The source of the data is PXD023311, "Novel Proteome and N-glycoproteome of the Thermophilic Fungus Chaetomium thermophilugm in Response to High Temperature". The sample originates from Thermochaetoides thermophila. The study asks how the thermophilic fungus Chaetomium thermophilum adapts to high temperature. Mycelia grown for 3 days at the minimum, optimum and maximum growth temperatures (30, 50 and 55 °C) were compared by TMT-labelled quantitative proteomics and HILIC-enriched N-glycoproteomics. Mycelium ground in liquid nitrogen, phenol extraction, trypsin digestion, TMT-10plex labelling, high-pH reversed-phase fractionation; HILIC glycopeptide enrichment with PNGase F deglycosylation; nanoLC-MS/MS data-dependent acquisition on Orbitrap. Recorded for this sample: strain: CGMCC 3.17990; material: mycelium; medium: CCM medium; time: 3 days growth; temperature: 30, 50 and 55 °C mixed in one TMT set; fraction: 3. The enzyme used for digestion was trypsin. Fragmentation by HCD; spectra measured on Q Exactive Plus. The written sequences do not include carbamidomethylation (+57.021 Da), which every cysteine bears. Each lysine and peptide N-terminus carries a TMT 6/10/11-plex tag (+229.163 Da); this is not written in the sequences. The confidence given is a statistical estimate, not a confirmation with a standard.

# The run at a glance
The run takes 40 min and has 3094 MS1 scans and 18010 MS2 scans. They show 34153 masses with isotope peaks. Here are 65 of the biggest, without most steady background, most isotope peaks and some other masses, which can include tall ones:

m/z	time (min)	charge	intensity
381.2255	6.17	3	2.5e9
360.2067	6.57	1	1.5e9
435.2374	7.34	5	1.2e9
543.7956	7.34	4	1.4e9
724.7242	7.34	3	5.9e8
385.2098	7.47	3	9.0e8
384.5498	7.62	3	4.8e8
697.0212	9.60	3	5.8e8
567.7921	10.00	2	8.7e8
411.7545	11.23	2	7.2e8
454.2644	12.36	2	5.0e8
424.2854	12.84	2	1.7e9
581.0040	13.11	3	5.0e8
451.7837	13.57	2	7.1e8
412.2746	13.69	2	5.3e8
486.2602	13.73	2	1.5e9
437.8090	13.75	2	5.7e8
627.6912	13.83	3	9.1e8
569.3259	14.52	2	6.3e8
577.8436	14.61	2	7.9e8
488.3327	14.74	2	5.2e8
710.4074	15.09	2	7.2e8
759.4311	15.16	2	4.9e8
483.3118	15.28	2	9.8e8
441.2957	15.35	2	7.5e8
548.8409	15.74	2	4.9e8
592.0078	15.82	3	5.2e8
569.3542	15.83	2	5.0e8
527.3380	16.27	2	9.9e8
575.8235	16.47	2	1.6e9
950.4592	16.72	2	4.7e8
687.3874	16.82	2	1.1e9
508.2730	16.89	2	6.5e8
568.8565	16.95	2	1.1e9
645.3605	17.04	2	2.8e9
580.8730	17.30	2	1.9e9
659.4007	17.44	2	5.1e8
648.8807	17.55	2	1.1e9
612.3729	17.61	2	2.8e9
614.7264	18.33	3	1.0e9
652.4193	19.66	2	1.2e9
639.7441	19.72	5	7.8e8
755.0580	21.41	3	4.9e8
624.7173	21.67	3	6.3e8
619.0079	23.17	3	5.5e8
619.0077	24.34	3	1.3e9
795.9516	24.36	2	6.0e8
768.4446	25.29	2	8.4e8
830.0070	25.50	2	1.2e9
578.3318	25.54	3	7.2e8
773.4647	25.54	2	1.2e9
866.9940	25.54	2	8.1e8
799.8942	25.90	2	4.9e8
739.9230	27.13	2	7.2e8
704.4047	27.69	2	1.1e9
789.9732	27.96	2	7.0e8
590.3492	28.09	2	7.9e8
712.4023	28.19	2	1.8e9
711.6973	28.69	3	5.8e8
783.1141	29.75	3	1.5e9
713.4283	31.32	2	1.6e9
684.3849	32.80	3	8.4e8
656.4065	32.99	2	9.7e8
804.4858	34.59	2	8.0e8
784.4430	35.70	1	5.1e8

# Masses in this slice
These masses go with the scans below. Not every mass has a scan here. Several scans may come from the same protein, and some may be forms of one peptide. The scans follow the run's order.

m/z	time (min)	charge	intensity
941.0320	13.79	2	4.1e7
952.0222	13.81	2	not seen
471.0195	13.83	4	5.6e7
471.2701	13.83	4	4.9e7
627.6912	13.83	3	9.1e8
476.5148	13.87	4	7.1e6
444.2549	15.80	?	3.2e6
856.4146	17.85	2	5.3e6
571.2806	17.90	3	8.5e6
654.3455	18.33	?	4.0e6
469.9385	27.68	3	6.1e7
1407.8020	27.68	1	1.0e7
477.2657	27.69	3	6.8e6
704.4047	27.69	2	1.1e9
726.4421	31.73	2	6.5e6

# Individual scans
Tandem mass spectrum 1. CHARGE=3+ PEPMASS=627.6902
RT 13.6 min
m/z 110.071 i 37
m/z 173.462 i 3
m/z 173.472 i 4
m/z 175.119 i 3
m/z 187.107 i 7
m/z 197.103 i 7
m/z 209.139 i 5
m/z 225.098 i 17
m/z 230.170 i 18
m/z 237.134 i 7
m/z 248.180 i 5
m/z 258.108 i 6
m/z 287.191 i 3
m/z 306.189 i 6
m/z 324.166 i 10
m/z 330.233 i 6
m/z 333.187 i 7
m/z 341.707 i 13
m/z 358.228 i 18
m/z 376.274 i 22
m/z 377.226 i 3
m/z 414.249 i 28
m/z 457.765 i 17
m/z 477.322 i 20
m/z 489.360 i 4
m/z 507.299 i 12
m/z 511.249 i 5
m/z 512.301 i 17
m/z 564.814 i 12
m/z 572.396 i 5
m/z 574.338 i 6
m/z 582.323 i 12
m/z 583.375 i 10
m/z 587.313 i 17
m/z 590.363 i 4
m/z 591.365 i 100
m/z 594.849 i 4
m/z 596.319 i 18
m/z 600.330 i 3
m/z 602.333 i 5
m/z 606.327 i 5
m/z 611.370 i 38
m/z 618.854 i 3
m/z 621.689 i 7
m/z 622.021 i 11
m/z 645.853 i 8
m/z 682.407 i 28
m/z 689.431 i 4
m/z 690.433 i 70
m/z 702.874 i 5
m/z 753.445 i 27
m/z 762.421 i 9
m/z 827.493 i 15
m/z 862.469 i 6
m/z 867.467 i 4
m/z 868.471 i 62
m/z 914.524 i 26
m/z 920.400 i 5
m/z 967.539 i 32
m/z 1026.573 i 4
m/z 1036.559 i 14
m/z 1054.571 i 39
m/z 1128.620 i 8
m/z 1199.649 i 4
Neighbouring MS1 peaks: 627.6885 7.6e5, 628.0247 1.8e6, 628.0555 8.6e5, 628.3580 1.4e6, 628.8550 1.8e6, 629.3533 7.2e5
Interpretation: GAPGVAADVSHVNTK 0.99
From: Malate dehydrogenase (CTHT_0032190, G0S4Z3, Chaetomium thermophilum)
Explained peaks: [(110.071, "immonium H"), (187.107, "internal VS"), (197.103, "internal SH-CO"), (209.139, "internal HV-CO"), (225.098, "internal SH"), (230.170, "intact tag"), (237.134, "internal HV"), (258.108, "internal AAD"), (287.191, "b1"), (324.166, "internal VSH"), (330.233, "a2"), (358.228, "b2"), (376.274, "y1"), (414.249, "y5²⁺"), (457.765, "y6²⁺"), (477.322, "y2"), (507.299, "y7²⁺"), (511.249, "internal PGVAAD"), (512.301, "b4"), (564.814, "y8²⁺"), (574.338, "y3-NH3"), (583.375, "a5"), (587.313, "b11-H2O²⁺"), (591.365, "y3"), (596.319, "b11²⁺"), (600.330, "y9²⁺"), (611.370, "b5"), (621.689, "precursor-H2O³⁺"), (622.021, "precursor-NH3³⁺"), (645.853, "b12²⁺"), (682.407, "b6"), (690.433, "y4"), (702.874, "b13²⁺"), (753.445, "b7"), (762.421, "y13²⁺"), (827.493, "y5"), (868.471, "b8"), (914.524, "y6"), (967.539, "b9"), (1026.573, "a10"), (1036.559, "b10-H2O"), (1054.571, "b10"), (1128.620, "y8"), (1199.649, "y9")]

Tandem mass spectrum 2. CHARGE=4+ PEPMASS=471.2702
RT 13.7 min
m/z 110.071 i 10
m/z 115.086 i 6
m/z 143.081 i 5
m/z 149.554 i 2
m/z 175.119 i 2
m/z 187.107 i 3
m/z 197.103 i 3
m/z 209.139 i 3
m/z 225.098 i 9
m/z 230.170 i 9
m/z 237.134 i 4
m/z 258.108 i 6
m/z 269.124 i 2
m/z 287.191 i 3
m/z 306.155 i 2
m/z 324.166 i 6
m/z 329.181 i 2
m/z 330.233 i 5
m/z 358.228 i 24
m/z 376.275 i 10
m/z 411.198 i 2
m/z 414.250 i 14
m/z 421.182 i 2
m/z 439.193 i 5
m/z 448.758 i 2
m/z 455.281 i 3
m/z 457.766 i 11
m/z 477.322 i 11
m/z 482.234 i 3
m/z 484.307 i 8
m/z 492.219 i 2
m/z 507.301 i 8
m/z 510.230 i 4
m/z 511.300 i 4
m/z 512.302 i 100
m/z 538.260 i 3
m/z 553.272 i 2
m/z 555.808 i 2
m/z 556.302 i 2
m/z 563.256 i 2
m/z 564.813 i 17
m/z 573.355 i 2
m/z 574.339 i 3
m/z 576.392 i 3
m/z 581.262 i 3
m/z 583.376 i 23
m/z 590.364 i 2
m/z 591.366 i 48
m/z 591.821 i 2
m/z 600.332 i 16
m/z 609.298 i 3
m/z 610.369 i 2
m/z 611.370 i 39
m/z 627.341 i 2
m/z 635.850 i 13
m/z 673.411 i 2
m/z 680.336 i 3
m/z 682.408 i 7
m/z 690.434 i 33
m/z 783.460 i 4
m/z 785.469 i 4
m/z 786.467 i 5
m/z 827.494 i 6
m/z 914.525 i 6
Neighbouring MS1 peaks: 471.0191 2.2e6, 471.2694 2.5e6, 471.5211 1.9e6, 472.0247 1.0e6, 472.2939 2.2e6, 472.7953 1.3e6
Interpretation: GAPGVAADVSHVNTK via the M+1 peak 0.99
From: Malate dehydrogenase (CTHT_0032190, G0S4Z3, Chaetomium thermophilum)
Explained peaks: [(110.071, "immonium H"), (115.086, "internal AA-CO"), (143.081, "internal AA"), (187.107, "internal VS"), (197.103, "internal SH-CO"), (209.139, "internal HV-CO"), (225.098, "internal SH"), (230.170, "intact tag"), (237.134, "internal HV"), (258.108, "internal AAD"), (287.191, "b1"), (306.155, "internal VSH-H2O"), (324.166, "internal VSH"), (330.233, "a2"), (358.228, "b2"), (376.275, "y1"), (414.250, "y5²⁺"), (439.193, "internal DVSH"), (448.758, "y6-H2O²⁺"), (455.281, "b3"), (457.766, "y6²⁺"), (477.322, "y2"), (484.307, "a4"), (507.301, "y7²⁺"), (512.302, "b4"), (555.808, "y8-H2O²⁺"), (556.302, "y8-NH3²⁺"), (564.813, "y8²⁺"), (573.355, "y3-H2O"), (574.339, "y3-NH3"), (583.376, "a5"), (591.366, "y3"), (591.821, "y9-NH3²⁺"), (600.332, "y9²⁺"), (611.370, "b5"), (627.341, "y10-NH3²⁺"), (635.850, "y10²⁺"), (673.411, "y4-NH3"), (682.408, "b6"), (690.434, "y4"), (827.494, "y5"), (914.525, "y6")]

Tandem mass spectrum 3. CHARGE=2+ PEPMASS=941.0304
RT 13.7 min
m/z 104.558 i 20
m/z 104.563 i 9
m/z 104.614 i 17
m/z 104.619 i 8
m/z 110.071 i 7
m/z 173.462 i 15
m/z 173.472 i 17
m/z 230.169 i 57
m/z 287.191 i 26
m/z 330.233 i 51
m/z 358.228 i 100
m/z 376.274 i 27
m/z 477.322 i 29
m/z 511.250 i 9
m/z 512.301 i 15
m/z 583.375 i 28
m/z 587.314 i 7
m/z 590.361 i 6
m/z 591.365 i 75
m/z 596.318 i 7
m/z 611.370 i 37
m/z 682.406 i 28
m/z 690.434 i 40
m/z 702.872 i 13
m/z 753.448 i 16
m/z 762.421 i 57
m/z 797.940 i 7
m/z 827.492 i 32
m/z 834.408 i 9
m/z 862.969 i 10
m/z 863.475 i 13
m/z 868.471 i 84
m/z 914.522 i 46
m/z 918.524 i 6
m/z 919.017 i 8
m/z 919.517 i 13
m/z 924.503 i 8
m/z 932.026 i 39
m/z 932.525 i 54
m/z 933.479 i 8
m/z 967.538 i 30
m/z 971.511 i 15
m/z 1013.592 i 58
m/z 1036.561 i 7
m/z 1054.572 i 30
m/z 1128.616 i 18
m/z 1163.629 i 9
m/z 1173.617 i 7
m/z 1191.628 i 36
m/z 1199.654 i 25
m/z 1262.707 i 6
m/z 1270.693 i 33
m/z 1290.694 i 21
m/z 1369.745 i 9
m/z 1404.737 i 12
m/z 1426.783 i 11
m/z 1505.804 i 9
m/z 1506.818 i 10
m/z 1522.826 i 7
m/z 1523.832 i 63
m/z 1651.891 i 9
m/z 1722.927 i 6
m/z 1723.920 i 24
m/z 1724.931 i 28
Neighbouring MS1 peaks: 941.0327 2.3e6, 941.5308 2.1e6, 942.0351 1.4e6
Same neutral mass as scan 1, in a different charge state and at about the same time. Shared peaks include that scan's y2, y3, y4, y5, y6, y8, y9 and y13²⁺.
Interpretation: GAPGVAADVSHVNTK 0.99
From: Malate dehydrogenase (CTHT_0032190, G0S4Z3, Chaetomium thermophilum)
Explained peaks: [(110.071, "immonium H"), (230.169, "intact tag"), (287.191, "b1"), (330.233, "a2"), (358.228, "b2"), (376.274, "y1"), (477.322, "y2"), (511.250, "internal PGVAAD"), (512.301, "b4"), (583.375, "a5"), (587.314, "b11-H2O²⁺"), (591.365, "y3"), (596.318, "b11²⁺"), (611.370, "b5"), (682.406, "b6"), (690.434, "y4"), (702.872, "b13²⁺"), (753.448, "b7"), (762.421, "y13²⁺"), (797.940, "y14²⁺"), (827.492, "y5"), (868.471, "b8"), (914.522, "y6"), (932.026, "precursor-H2O²⁺"), (932.525, "precursor-NH3²⁺"), (967.538, "b9"), (1013.592, "y7"), (1036.561, "b10-H2O"), (1054.572, "b10"), (1128.616, "y8"), (1163.629, "a11"), (1173.617, "b11-H2O"), (1191.628, "b11"), (1199.654, "y9"), (1262.707, "a12"), (1270.693, "y10"), (1290.694, "b12"), (1404.737, "b13"), (1426.783, "y12"), (1506.818, "y13-NH3"), (1523.832, "y13")]

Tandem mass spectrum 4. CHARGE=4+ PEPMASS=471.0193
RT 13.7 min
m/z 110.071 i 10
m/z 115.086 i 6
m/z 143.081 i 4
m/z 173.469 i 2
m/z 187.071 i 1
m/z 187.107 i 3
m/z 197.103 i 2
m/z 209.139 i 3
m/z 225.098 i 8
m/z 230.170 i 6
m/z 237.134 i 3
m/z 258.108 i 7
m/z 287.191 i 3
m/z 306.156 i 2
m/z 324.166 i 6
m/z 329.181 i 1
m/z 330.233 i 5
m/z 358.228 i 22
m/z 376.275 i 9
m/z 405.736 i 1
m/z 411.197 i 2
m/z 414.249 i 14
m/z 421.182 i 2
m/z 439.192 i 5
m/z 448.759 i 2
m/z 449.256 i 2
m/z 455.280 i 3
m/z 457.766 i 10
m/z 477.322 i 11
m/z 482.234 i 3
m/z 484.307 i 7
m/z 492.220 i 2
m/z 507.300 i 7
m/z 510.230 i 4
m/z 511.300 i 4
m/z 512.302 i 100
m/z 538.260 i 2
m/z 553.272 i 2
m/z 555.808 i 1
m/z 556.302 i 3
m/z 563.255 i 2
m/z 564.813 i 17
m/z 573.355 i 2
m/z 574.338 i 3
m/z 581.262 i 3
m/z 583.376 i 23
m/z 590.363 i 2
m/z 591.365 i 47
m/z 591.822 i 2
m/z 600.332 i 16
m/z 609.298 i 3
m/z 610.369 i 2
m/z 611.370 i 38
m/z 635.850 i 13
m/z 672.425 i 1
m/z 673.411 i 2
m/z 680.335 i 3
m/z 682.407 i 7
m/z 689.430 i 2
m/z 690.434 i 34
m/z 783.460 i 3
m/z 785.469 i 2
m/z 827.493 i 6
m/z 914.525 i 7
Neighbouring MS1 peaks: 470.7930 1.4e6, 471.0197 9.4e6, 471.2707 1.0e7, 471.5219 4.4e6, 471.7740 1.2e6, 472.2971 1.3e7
The same neutral mass as scan 1, at another charge and at about the same time. The peaks in common include that scan's y4, y5, y5²⁺, y6, y6²⁺, y7²⁺, y8²⁺ and y9²⁺.
Interpretation: GAPGVAADVSHVNTK 0.99
From: Malate dehydrogenase (CTHT_0032190, G0S4Z3, Chaetomium thermophilum)
Explained peaks: [(110.071, "immonium H"), (115.086, "internal AA-CO"), (143.081, "internal AA"), (187.071, "internal AD"), (187.107, "internal VS"), (197.103, "internal SH-CO"), (209.139, "internal HV-CO"), (225.098, "internal SH"), (230.170, "intact tag"), (237.134, "internal HV"), (258.108, "internal AAD"), (287.191, "b1"), (306.156, "internal VSH-H2O"), (324.166, "internal VSH"), (330.233, "a2"), (358.228, "b2"), (376.275, "y1"), (405.736, "y5-NH3²⁺"), (414.249, "y5²⁺"), (439.192, "internal DVSH"), (448.759, "y6-H2O²⁺"), (449.256, "y6-NH3²⁺"), (455.280, "b3"), (457.766, "y6²⁺"), (477.322, "y2"), (484.307, "a4"), (507.300, "y7²⁺"), (512.302, "b4"), (555.808, "y8-H2O²⁺"), (556.302, "y8-NH3²⁺"), (564.813, "y8²⁺"), (573.355, "y3-H2O"), (574.338, "y3-NH3"), (583.376, "a5"), (591.365, "y3"), (591.822, "y9-NH3²⁺"), (600.332, "y9²⁺"), (611.370, "b5"), (635.850, "y10²⁺"), (672.425, "y4-H2O"), (673.411, "y4-NH3"), (682.407, "b6"), (690.434, "y4"), (827.493, "y5"), (914.525, "y6")]

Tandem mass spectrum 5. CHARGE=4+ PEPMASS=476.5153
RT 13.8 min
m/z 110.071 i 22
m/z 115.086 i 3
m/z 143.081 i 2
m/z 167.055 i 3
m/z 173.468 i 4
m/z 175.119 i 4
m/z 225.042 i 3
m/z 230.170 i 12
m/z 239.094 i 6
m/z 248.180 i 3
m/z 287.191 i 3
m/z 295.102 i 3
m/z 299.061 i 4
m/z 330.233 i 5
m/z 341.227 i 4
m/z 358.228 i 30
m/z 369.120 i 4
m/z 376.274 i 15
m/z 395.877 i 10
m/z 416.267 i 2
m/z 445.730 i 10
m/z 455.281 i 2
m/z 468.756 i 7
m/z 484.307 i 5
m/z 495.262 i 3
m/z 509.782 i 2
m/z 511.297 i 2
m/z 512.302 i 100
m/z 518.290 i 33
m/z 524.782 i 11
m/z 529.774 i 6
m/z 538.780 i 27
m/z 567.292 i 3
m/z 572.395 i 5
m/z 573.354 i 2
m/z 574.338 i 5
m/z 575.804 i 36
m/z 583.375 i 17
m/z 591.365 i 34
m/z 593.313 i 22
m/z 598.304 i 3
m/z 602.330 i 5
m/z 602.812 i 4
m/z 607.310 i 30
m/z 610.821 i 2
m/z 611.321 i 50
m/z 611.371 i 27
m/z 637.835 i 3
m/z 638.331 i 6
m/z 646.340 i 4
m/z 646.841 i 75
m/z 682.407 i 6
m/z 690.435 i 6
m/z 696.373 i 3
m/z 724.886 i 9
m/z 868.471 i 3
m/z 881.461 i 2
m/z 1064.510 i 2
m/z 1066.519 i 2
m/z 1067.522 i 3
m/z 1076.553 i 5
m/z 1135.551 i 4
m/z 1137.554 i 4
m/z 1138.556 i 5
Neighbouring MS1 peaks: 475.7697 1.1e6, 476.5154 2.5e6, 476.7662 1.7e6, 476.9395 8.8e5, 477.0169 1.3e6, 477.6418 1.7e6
Interpretation: no confident match

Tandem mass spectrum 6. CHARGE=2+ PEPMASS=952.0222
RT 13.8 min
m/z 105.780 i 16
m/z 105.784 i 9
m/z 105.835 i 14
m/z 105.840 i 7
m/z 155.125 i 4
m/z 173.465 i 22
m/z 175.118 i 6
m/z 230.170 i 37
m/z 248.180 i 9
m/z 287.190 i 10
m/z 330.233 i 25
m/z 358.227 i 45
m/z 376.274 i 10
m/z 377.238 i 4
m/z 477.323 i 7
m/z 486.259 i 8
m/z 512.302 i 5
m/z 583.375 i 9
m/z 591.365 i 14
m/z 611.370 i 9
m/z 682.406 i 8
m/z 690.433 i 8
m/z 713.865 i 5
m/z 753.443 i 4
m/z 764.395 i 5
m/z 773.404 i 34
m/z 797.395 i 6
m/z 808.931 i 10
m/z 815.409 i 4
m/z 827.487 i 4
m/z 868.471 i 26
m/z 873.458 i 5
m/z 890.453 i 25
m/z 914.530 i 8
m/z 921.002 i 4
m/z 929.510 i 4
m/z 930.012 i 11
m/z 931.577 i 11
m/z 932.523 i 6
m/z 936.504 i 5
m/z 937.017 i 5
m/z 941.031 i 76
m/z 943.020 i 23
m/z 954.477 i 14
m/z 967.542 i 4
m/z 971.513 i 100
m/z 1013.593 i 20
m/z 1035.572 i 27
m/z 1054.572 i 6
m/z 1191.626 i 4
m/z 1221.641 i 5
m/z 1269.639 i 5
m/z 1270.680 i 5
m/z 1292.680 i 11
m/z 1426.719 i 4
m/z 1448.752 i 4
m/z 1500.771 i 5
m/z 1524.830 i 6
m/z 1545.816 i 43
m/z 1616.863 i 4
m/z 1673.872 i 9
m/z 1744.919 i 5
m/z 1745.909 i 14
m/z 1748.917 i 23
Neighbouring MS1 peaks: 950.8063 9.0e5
Against scan 1, this peptide measures about 21.98 Da heavier. The peaks in common include that scan's b6, b7, y1, y2, y3, y4, y5 and y6. Shifted by that mass, divided by the ion's charge: scan 1's b8 to 890.453, b13²⁺ to 713.865, y9 to 1221.641, y13²⁺ to 773.404.
Interpretation: GAPGVAADVSHVNTK and a sodium ion in place of a proton (+21.982 Da), position not fixed by the fragments 0.90
From: Malate dehydrogenase (CTHT_0032190, G0S4Z3, Chaetomium thermophilum)
Explained peaks: [(230.170, "intact tag"), (287.190, "b1"), (330.233, "a2"), (358.227, "b2"), (376.274, "y1"), (477.323, "y2"), (512.302, "b4"), (583.375, "a5"), (591.365, "y3"), (611.370, "b5"), (682.406, "b6"), (690.433, "y4"), (713.865, "b13²⁺"), (753.443, "b7"), (764.395, "b14²⁺"), (773.404, "y13²⁺"), (808.931, "y14²⁺"), (827.487, "y5"), (890.453, "b8"), (914.530, "y6"), (943.020, "precursor-H2O²⁺"), (971.513, "b9-H2O"), (1013.593, "y7"), (1221.641, "y9"), (1292.680, "y10"), (1426.719, "b13"), (1448.752, "y12"), (1545.816, "y13"), (1616.863, "y14")]

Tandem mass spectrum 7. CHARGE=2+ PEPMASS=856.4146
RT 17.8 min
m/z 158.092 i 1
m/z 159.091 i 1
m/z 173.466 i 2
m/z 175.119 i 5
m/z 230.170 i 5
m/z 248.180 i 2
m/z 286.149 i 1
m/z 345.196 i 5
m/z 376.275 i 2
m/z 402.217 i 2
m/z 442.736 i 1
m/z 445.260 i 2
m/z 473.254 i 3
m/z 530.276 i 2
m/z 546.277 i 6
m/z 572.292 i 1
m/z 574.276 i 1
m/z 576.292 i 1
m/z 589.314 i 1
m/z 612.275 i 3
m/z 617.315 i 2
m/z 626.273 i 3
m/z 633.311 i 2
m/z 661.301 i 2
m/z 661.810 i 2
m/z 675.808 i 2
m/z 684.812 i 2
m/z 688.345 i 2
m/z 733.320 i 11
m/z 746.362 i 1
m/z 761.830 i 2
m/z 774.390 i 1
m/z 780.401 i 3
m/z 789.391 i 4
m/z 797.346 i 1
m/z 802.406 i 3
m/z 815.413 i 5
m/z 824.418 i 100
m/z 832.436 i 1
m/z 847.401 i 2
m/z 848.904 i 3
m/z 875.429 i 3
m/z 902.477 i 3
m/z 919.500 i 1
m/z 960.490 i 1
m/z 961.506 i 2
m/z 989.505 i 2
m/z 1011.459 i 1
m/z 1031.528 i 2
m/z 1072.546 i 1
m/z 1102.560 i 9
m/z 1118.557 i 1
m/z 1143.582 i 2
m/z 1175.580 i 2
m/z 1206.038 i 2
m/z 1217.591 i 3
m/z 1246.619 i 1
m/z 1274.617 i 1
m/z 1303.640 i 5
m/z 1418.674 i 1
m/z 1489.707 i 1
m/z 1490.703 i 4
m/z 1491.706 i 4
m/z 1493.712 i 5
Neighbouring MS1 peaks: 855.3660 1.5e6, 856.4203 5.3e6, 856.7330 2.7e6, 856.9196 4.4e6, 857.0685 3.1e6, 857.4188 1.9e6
Interpretation: DGAGSATLSM(ox)AMAGAR 0.85; alternatively none of these 0.15
From: Malate dehydrogenase (CTHT_0032190, G0S4Z3, Chaetomium thermophilum)
Explained peaks: [(158.092, "y1-NH3"), (175.119, "y1"), (230.170, "intact tag"), (286.149, "y3-NH3"), (345.196, "b1"), (402.217, "b2"), (445.260, "a3"), (473.254, "b3"), (530.276, "b4"), (576.292, "y6"), (675.808, "y15-NH3²⁺"), (688.345, "b6"), (746.362, "y8-CH4SO"), (789.391, "b7"), (824.418, "precursor-CH4SO²⁺"), (902.477, "b8"), (960.490, "y10-CH4SO"), (989.505, "b9"), (1031.528, "y11-CH4SO"), (1072.546, "b10-CH4SO"), (1118.557, "y12-CH4SO"), (1143.582, "b11-CH4SO"), (1175.580, "y13-CH4SO"), (1246.619, "y14-CH4SO"), (1274.617, "b12-CH4SO"), (1303.640, "y15-CH4SO")]

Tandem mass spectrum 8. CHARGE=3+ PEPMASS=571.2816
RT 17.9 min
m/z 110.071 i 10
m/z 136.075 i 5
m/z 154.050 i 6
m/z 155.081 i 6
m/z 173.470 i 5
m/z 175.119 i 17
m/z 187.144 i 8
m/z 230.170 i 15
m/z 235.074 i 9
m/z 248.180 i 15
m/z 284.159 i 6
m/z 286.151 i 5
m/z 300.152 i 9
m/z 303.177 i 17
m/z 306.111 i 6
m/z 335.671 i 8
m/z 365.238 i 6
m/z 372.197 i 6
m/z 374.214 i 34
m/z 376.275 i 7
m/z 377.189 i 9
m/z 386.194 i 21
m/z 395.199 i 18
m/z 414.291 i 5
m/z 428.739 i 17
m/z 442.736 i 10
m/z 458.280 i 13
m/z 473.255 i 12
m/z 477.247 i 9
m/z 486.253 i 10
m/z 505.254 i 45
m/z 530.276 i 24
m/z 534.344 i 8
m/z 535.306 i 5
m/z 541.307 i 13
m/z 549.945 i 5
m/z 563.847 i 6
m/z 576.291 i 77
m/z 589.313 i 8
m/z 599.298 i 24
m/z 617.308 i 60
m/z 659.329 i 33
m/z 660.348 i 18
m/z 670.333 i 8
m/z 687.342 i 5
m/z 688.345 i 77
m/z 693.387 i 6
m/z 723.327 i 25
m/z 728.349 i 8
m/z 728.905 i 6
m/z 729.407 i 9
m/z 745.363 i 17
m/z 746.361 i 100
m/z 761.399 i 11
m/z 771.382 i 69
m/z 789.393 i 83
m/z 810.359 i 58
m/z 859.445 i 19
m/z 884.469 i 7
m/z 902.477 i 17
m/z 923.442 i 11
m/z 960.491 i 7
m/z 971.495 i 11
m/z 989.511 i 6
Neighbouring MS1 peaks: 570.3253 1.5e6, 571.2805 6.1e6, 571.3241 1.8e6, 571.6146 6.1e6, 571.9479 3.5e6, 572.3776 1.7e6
The same neutral mass as scan 7, in a different charge state and at about the same time. The peaks in common include scan 7's b3, b4, b6, b7, b8, b9, y1 and y6.
Interpretation: DGAGSATLSM(ox)AMAGAR 0.99
From: Malate dehydrogenase (CTHT_0032190, G0S4Z3, Chaetomium thermophilum)
Explained peaks: [(175.119, "y1"), (230.170, "intact tag"), (235.074, "internal SM(ox)"), (286.151, "y3-NH3"), (303.177, "y3"), (306.111, "internal SM(ox)A"), (374.214, "y4"), (473.255, "b3"), (505.254, "y5"), (530.276, "b4"), (549.945, "precursor-CH4SO³⁺"), (576.291, "y6"), (589.313, "a5"), (599.298, "b5-H2O"), (617.308, "b5"), (659.329, "y7-CH4SO"), (660.348, "a6"), (670.333, "b6-H2O"), (688.345, "b6"), (723.327, "y7"), (746.361, "y8-CH4SO"), (761.399, "a7"), (771.382, "b7-H2O"), (789.393, "b7"), (810.359, "y8"), (859.445, "y9-CH4SO"), (884.469, "b8-H2O"), (902.477, "b8"), (923.442, "y9"), (960.491, "y10-CH4SO"), (971.495, "b9-H2O"), (989.511, "b9")]

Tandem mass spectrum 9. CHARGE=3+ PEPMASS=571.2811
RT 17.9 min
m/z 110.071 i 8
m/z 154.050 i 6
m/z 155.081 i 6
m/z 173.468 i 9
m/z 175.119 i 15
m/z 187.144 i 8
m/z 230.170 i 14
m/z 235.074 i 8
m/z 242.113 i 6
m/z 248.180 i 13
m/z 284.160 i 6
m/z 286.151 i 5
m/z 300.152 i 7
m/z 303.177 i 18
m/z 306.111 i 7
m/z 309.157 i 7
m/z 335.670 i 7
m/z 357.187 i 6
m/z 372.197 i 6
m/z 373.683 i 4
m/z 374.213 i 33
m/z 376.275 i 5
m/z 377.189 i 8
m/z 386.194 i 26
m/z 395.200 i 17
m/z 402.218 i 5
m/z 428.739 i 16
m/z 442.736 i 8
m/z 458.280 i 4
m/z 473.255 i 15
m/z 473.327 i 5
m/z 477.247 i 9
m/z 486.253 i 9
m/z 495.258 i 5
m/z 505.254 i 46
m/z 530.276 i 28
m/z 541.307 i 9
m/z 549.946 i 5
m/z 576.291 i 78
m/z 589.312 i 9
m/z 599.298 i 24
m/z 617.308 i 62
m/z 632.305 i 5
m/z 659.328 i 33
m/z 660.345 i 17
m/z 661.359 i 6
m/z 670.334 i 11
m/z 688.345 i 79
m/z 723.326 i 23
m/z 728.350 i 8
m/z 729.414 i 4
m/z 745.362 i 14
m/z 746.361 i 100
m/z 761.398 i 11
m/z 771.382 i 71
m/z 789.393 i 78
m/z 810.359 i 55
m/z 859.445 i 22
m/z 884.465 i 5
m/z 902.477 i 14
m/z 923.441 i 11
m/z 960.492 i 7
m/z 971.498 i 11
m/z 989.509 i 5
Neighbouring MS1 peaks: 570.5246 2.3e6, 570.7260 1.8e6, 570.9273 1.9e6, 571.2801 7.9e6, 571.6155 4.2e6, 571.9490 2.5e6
Same precursor as scan 8 and at about the same time. Recurring here: that scan's y1, y3, y4, y5, y6, y7, y8 and y9.
Interpretation: DGAGSATLSM(ox)AMAGAR 0.99
From: Malate dehydrogenase (CTHT_0032190, G0S4Z3, Chaetomium thermophilum)
Explained peaks: [(175.119, "y1"), (230.170, "intact tag"), (235.074, "internal SM(ox)"), (286.151, "y3-NH3"), (303.177, "y3"), (306.111, "internal SM(ox)A"), (357.187, "y4-NH3"), (374.213, "y4"), (402.218, "b2"), (473.255, "b3"), (505.254, "y5"), (530.276, "b4"), (549.946, "precursor-CH4SO³⁺"), (576.291, "y6"), (589.312, "a5"), (599.298, "b5-H2O"), (617.308, "b5"), (659.328, "y7-CH4SO"), (670.334, "b6-H2O"), (688.345, "b6"), (723.326, "y7"), (746.361, "y8-CH4SO"), (761.398, "a7"), (771.382, "b7-H2O"), (789.393, "b7"), (810.359, "y8"), (859.445, "y9-CH4SO"), (884.465, "b8-H2O"), (902.477, "b8"), (923.441, "y9"), (960.492, "y10-CH4SO"), (971.498, "b9-H2O"), (989.509, "b9")]

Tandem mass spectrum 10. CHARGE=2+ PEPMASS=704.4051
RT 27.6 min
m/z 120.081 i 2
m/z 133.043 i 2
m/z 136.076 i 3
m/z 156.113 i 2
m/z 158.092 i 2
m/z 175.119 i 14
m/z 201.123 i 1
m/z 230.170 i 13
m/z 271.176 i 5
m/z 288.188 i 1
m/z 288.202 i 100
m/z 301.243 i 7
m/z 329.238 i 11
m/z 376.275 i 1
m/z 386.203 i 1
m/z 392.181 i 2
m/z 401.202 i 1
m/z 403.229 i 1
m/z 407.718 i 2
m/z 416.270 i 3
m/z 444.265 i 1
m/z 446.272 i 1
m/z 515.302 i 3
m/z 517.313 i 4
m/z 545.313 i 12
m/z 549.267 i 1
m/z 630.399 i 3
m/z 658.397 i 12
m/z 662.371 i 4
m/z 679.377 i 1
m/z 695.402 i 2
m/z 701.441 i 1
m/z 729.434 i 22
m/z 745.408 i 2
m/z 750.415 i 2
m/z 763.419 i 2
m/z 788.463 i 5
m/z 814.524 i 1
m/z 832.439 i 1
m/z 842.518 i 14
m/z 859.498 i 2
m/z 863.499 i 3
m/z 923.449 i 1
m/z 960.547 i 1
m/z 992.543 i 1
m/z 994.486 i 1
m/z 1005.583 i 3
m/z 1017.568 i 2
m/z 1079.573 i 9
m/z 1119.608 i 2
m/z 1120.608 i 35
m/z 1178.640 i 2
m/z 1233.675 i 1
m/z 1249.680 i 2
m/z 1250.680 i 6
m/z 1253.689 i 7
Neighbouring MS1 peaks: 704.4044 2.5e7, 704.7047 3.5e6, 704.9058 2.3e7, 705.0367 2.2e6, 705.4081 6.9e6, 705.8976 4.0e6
Interpretation: VSELALYDIR 0.99
From: Malate dehydrogenase (CTHT_0032190, G0S4Z3, Chaetomium thermophilum)
Explained peaks: [(136.076, "immonium Y"), (158.092, "y1-NH3"), (175.119, "y1"), (230.170, "intact tag"), (271.176, "y2-NH3"), (288.202, "y2"), (301.243, "a1"), (329.238, "b1"), (386.203, "y3-NH3"), (392.181, "internal LYD"), (401.202, "internal SELA"), (403.229, "y3"), (416.270, "b2"), (517.313, "a3"), (545.313, "b3"), (549.267, "y4-NH3"), (630.399, "a4"), (658.397, "b4"), (679.377, "y5"), (695.402, "precursor-H2O²⁺"), (701.441, "a5"), (729.434, "b5"), (750.415, "y6"), (814.524, "a6"), (842.518, "b6"), (863.499, "y7"), (992.543, "y8"), (1005.583, "b7"), (1079.573, "y9"), (1120.608, "b8")]

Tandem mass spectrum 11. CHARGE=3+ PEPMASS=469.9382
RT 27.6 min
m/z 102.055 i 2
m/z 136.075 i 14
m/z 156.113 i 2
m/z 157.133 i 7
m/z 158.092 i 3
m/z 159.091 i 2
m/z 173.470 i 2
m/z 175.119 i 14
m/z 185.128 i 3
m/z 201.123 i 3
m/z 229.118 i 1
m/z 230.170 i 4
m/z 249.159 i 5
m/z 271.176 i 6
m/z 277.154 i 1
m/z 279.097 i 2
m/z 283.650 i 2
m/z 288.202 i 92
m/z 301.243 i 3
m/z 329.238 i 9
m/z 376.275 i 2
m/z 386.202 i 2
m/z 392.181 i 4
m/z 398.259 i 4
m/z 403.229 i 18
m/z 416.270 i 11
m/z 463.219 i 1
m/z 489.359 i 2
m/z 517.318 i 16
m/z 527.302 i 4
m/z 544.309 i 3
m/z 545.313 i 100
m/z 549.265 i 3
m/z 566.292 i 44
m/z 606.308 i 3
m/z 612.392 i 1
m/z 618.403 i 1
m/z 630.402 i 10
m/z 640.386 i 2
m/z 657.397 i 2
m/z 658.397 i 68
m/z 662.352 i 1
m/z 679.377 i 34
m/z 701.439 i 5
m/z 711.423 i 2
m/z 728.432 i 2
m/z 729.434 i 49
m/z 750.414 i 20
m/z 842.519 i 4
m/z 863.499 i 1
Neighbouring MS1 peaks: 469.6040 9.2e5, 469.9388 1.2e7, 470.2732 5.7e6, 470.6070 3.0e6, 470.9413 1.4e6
The same neutral mass as scan 10, at another charge and at about the same time. Recurring here: scan 10's b5, b6, y1, y2, y3, y5, y6 and y7.
Interpretation: VSELALYDIR 0.99
From: Malate dehydrogenase (CTHT_0032190, G0S4Z3, Chaetomium thermophilum)
Explained peaks: [(102.055, "immonium E"), (136.075, "immonium Y"), (157.133, "internal LA-CO"), (158.092, "y1-NH3"), (175.119, "y1"), (185.128, "internal LA"), (201.123, "internal DI-CO"), (229.118, "internal DI"), (230.170, "intact tag"), (249.159, "internal LY-CO"), (271.176, "y2-NH3"), (277.154, "internal LY"), (279.097, "internal YD"), (283.650, "y4²⁺"), (288.202, "y2"), (301.243, "a1"), (329.238, "b1"), (386.202, "y3-NH3"), (392.181, "internal LYD"), (398.259, "b2-H2O"), (403.229, "y3"), (416.270, "b2"), (463.219, "internal ALYD"), (517.318, "a3"), (527.302, "b3-H2O"), (545.313, "b3"), (549.265, "y4-NH3"), (566.292, "y4"), (630.402, "a4"), (640.386, "b4-H2O"), (658.397, "b4"), (662.352, "y5-NH3"), (679.377, "y5"), (701.439, "a5"), (711.423, "b5-H2O"), (729.434, "b5"), (750.414, "y6"), (842.519, "b6"), (863.499, "y7")]

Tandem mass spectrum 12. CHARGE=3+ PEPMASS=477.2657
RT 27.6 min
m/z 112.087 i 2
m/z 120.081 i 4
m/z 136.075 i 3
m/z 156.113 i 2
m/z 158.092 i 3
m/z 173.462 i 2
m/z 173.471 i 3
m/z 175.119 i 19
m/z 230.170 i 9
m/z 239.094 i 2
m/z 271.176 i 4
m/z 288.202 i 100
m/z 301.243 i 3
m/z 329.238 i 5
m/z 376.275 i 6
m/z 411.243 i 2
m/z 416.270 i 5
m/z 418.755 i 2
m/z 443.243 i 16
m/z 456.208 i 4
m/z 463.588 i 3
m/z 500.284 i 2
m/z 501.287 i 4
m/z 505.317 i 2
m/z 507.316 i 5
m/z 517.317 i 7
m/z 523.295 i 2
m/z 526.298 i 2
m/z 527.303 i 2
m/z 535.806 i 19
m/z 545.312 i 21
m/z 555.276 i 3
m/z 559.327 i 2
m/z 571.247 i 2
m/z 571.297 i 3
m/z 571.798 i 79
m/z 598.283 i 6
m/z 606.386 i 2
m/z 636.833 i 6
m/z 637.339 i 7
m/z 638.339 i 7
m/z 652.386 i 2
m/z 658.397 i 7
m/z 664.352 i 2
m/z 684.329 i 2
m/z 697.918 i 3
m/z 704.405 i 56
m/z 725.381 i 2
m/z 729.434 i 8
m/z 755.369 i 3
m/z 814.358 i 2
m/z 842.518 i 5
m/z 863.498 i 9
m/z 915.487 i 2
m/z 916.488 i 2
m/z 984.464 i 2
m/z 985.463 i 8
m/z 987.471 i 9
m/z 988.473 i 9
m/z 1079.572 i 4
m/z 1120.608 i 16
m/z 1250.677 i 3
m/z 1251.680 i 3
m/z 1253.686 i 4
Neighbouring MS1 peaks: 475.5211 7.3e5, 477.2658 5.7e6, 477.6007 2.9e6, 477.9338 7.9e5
Against scan 10, this peptide measures about 21.98 Da heavier. The peaks in common include scan 10's b1, b2, b3, b4, b5, b6, y1 and y2.
Interpretation: VSELALYDIR with a sodium ion in place of a proton (+21.982 Da) (unlocalised) 0.90
From: Malate dehydrogenase (CTHT_0032190, G0S4Z3, Chaetomium thermophilum)
Explained peaks: [(112.087, "immonium R-NH3"), (136.075, "immonium Y"), (158.092, "y1-NH3"), (175.119, "y1"), (230.170, "intact tag"), (271.176, "y2-NH3"), (288.202, "y2"), (301.243, "a1"), (329.238, "b1"), (416.270, "b2"), (443.243, "y7²⁺"), (517.317, "a3"), (527.303, "b3-H2O"), (545.312, "b3"), (571.247, "y4-NH3"), (658.397, "b4"), (684.329, "y5-NH3"), (729.434, "b5"), (755.369, "y6-NH3"), (842.518, "b6")]

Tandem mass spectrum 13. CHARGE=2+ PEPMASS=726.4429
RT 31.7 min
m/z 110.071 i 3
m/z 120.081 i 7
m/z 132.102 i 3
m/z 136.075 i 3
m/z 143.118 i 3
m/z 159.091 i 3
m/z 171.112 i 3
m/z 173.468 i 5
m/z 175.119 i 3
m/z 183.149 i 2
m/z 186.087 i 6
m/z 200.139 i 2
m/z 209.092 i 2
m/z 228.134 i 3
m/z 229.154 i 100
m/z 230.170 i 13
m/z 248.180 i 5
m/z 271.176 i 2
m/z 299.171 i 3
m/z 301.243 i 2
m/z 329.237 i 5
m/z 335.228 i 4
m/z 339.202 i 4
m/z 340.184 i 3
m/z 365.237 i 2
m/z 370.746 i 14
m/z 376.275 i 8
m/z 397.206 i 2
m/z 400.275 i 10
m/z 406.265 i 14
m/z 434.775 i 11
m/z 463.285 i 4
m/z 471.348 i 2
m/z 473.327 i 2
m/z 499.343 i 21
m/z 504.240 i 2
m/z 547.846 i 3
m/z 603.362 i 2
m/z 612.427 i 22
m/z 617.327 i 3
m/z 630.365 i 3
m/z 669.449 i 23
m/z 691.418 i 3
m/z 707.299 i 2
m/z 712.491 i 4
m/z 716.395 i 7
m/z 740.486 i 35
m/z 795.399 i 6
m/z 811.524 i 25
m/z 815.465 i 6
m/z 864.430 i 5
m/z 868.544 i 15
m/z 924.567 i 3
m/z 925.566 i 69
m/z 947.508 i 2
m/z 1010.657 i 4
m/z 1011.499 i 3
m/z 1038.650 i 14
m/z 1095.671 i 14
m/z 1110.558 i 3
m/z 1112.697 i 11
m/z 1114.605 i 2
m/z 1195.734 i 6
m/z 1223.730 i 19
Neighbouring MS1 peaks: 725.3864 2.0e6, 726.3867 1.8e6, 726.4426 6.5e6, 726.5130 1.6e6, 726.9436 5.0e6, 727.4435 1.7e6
Interpretation: VAVLGAAGGIGQPL 0.99
From: Malate dehydrogenase (CTHT_0032190, G0S4Z3, Chaetomium thermophilum)
Explained peaks: [(132.102, "y1"), (143.118, "internal AV-CO"), (171.112, "internal AV"), (186.087, "internal GQ"), (228.134, "internal GGI"), (229.154, "y2"), (230.170, "intact tag"), (299.171, "internal IGQ"), (301.243, "a1"), (329.237, "b1"), (339.202, "y3-H2O"), (340.184, "y3-NH3"), (397.206, "y4-NH3"), (400.275, "b2"), (471.348, "a3"), (499.343, "b3"), (612.427, "b4"), (669.449, "b5"), (712.491, "a6"), (740.486, "b6"), (811.524, "b7"), (868.544, "b8"), (925.566, "b9"), (1010.657, "a10"), (1038.650, "b10"), (1095.671, "b11"), (1195.734, "a12"), (1223.730, "b12")]

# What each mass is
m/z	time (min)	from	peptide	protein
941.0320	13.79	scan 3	GAPGVAADVSHVNTK	Malate dehydrogenase (G0S4Z3)
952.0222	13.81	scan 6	GAPGVAADVSHVNTK plus a sodium ion in place of a proton (+21.982 Da), site not determined	Malate dehydrogenase (G0S4Z3)
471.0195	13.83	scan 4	GAPGVAADVSHVNTK	Malate dehydrogenase (G0S4Z3)
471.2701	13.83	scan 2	GAPGVAADVSHVNTK via the M+1 peak	Malate dehydrogenase (G0S4Z3)
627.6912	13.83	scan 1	GAPGVAADVSHVNTK	Malate dehydrogenase (G0S4Z3)
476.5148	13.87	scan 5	unassigned	-
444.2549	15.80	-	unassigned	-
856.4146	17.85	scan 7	DGAGSATLSM(ox)AMAGAR	Malate dehydrogenase (G0S4Z3)
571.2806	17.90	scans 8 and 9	DGAGSATLSM(ox)AMAGAR	Malate dehydrogenase (G0S4Z3)
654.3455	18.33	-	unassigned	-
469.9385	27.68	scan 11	VSELALYDIR	Malate dehydrogenase (G0S4Z3)
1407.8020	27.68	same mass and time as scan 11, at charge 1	VSELALYDIR	Malate dehydrogenase (G0S4Z3)
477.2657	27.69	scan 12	VSELALYDIR, carrying a sodium ion in place of a proton (+21.982 Da) at an undetermined site	Malate dehydrogenase (G0S4Z3)
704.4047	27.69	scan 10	VSELALYDIR	Malate dehydrogenase (G0S4Z3)
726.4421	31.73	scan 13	VAVLGAAGGIGQPL	Malate dehydrogenase (G0S4Z3)

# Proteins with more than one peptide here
- Scans 1, 2, 3, 4, 6, 7, 8, 9, 10, 11, 12 and 13: 4 peptides of Malate dehydrogenase (CTHT_0032190, G0S4Z3, Chaetomium thermophilum). These scans cover residues 22-35, 45-69 and 235-250 of its 336 residues.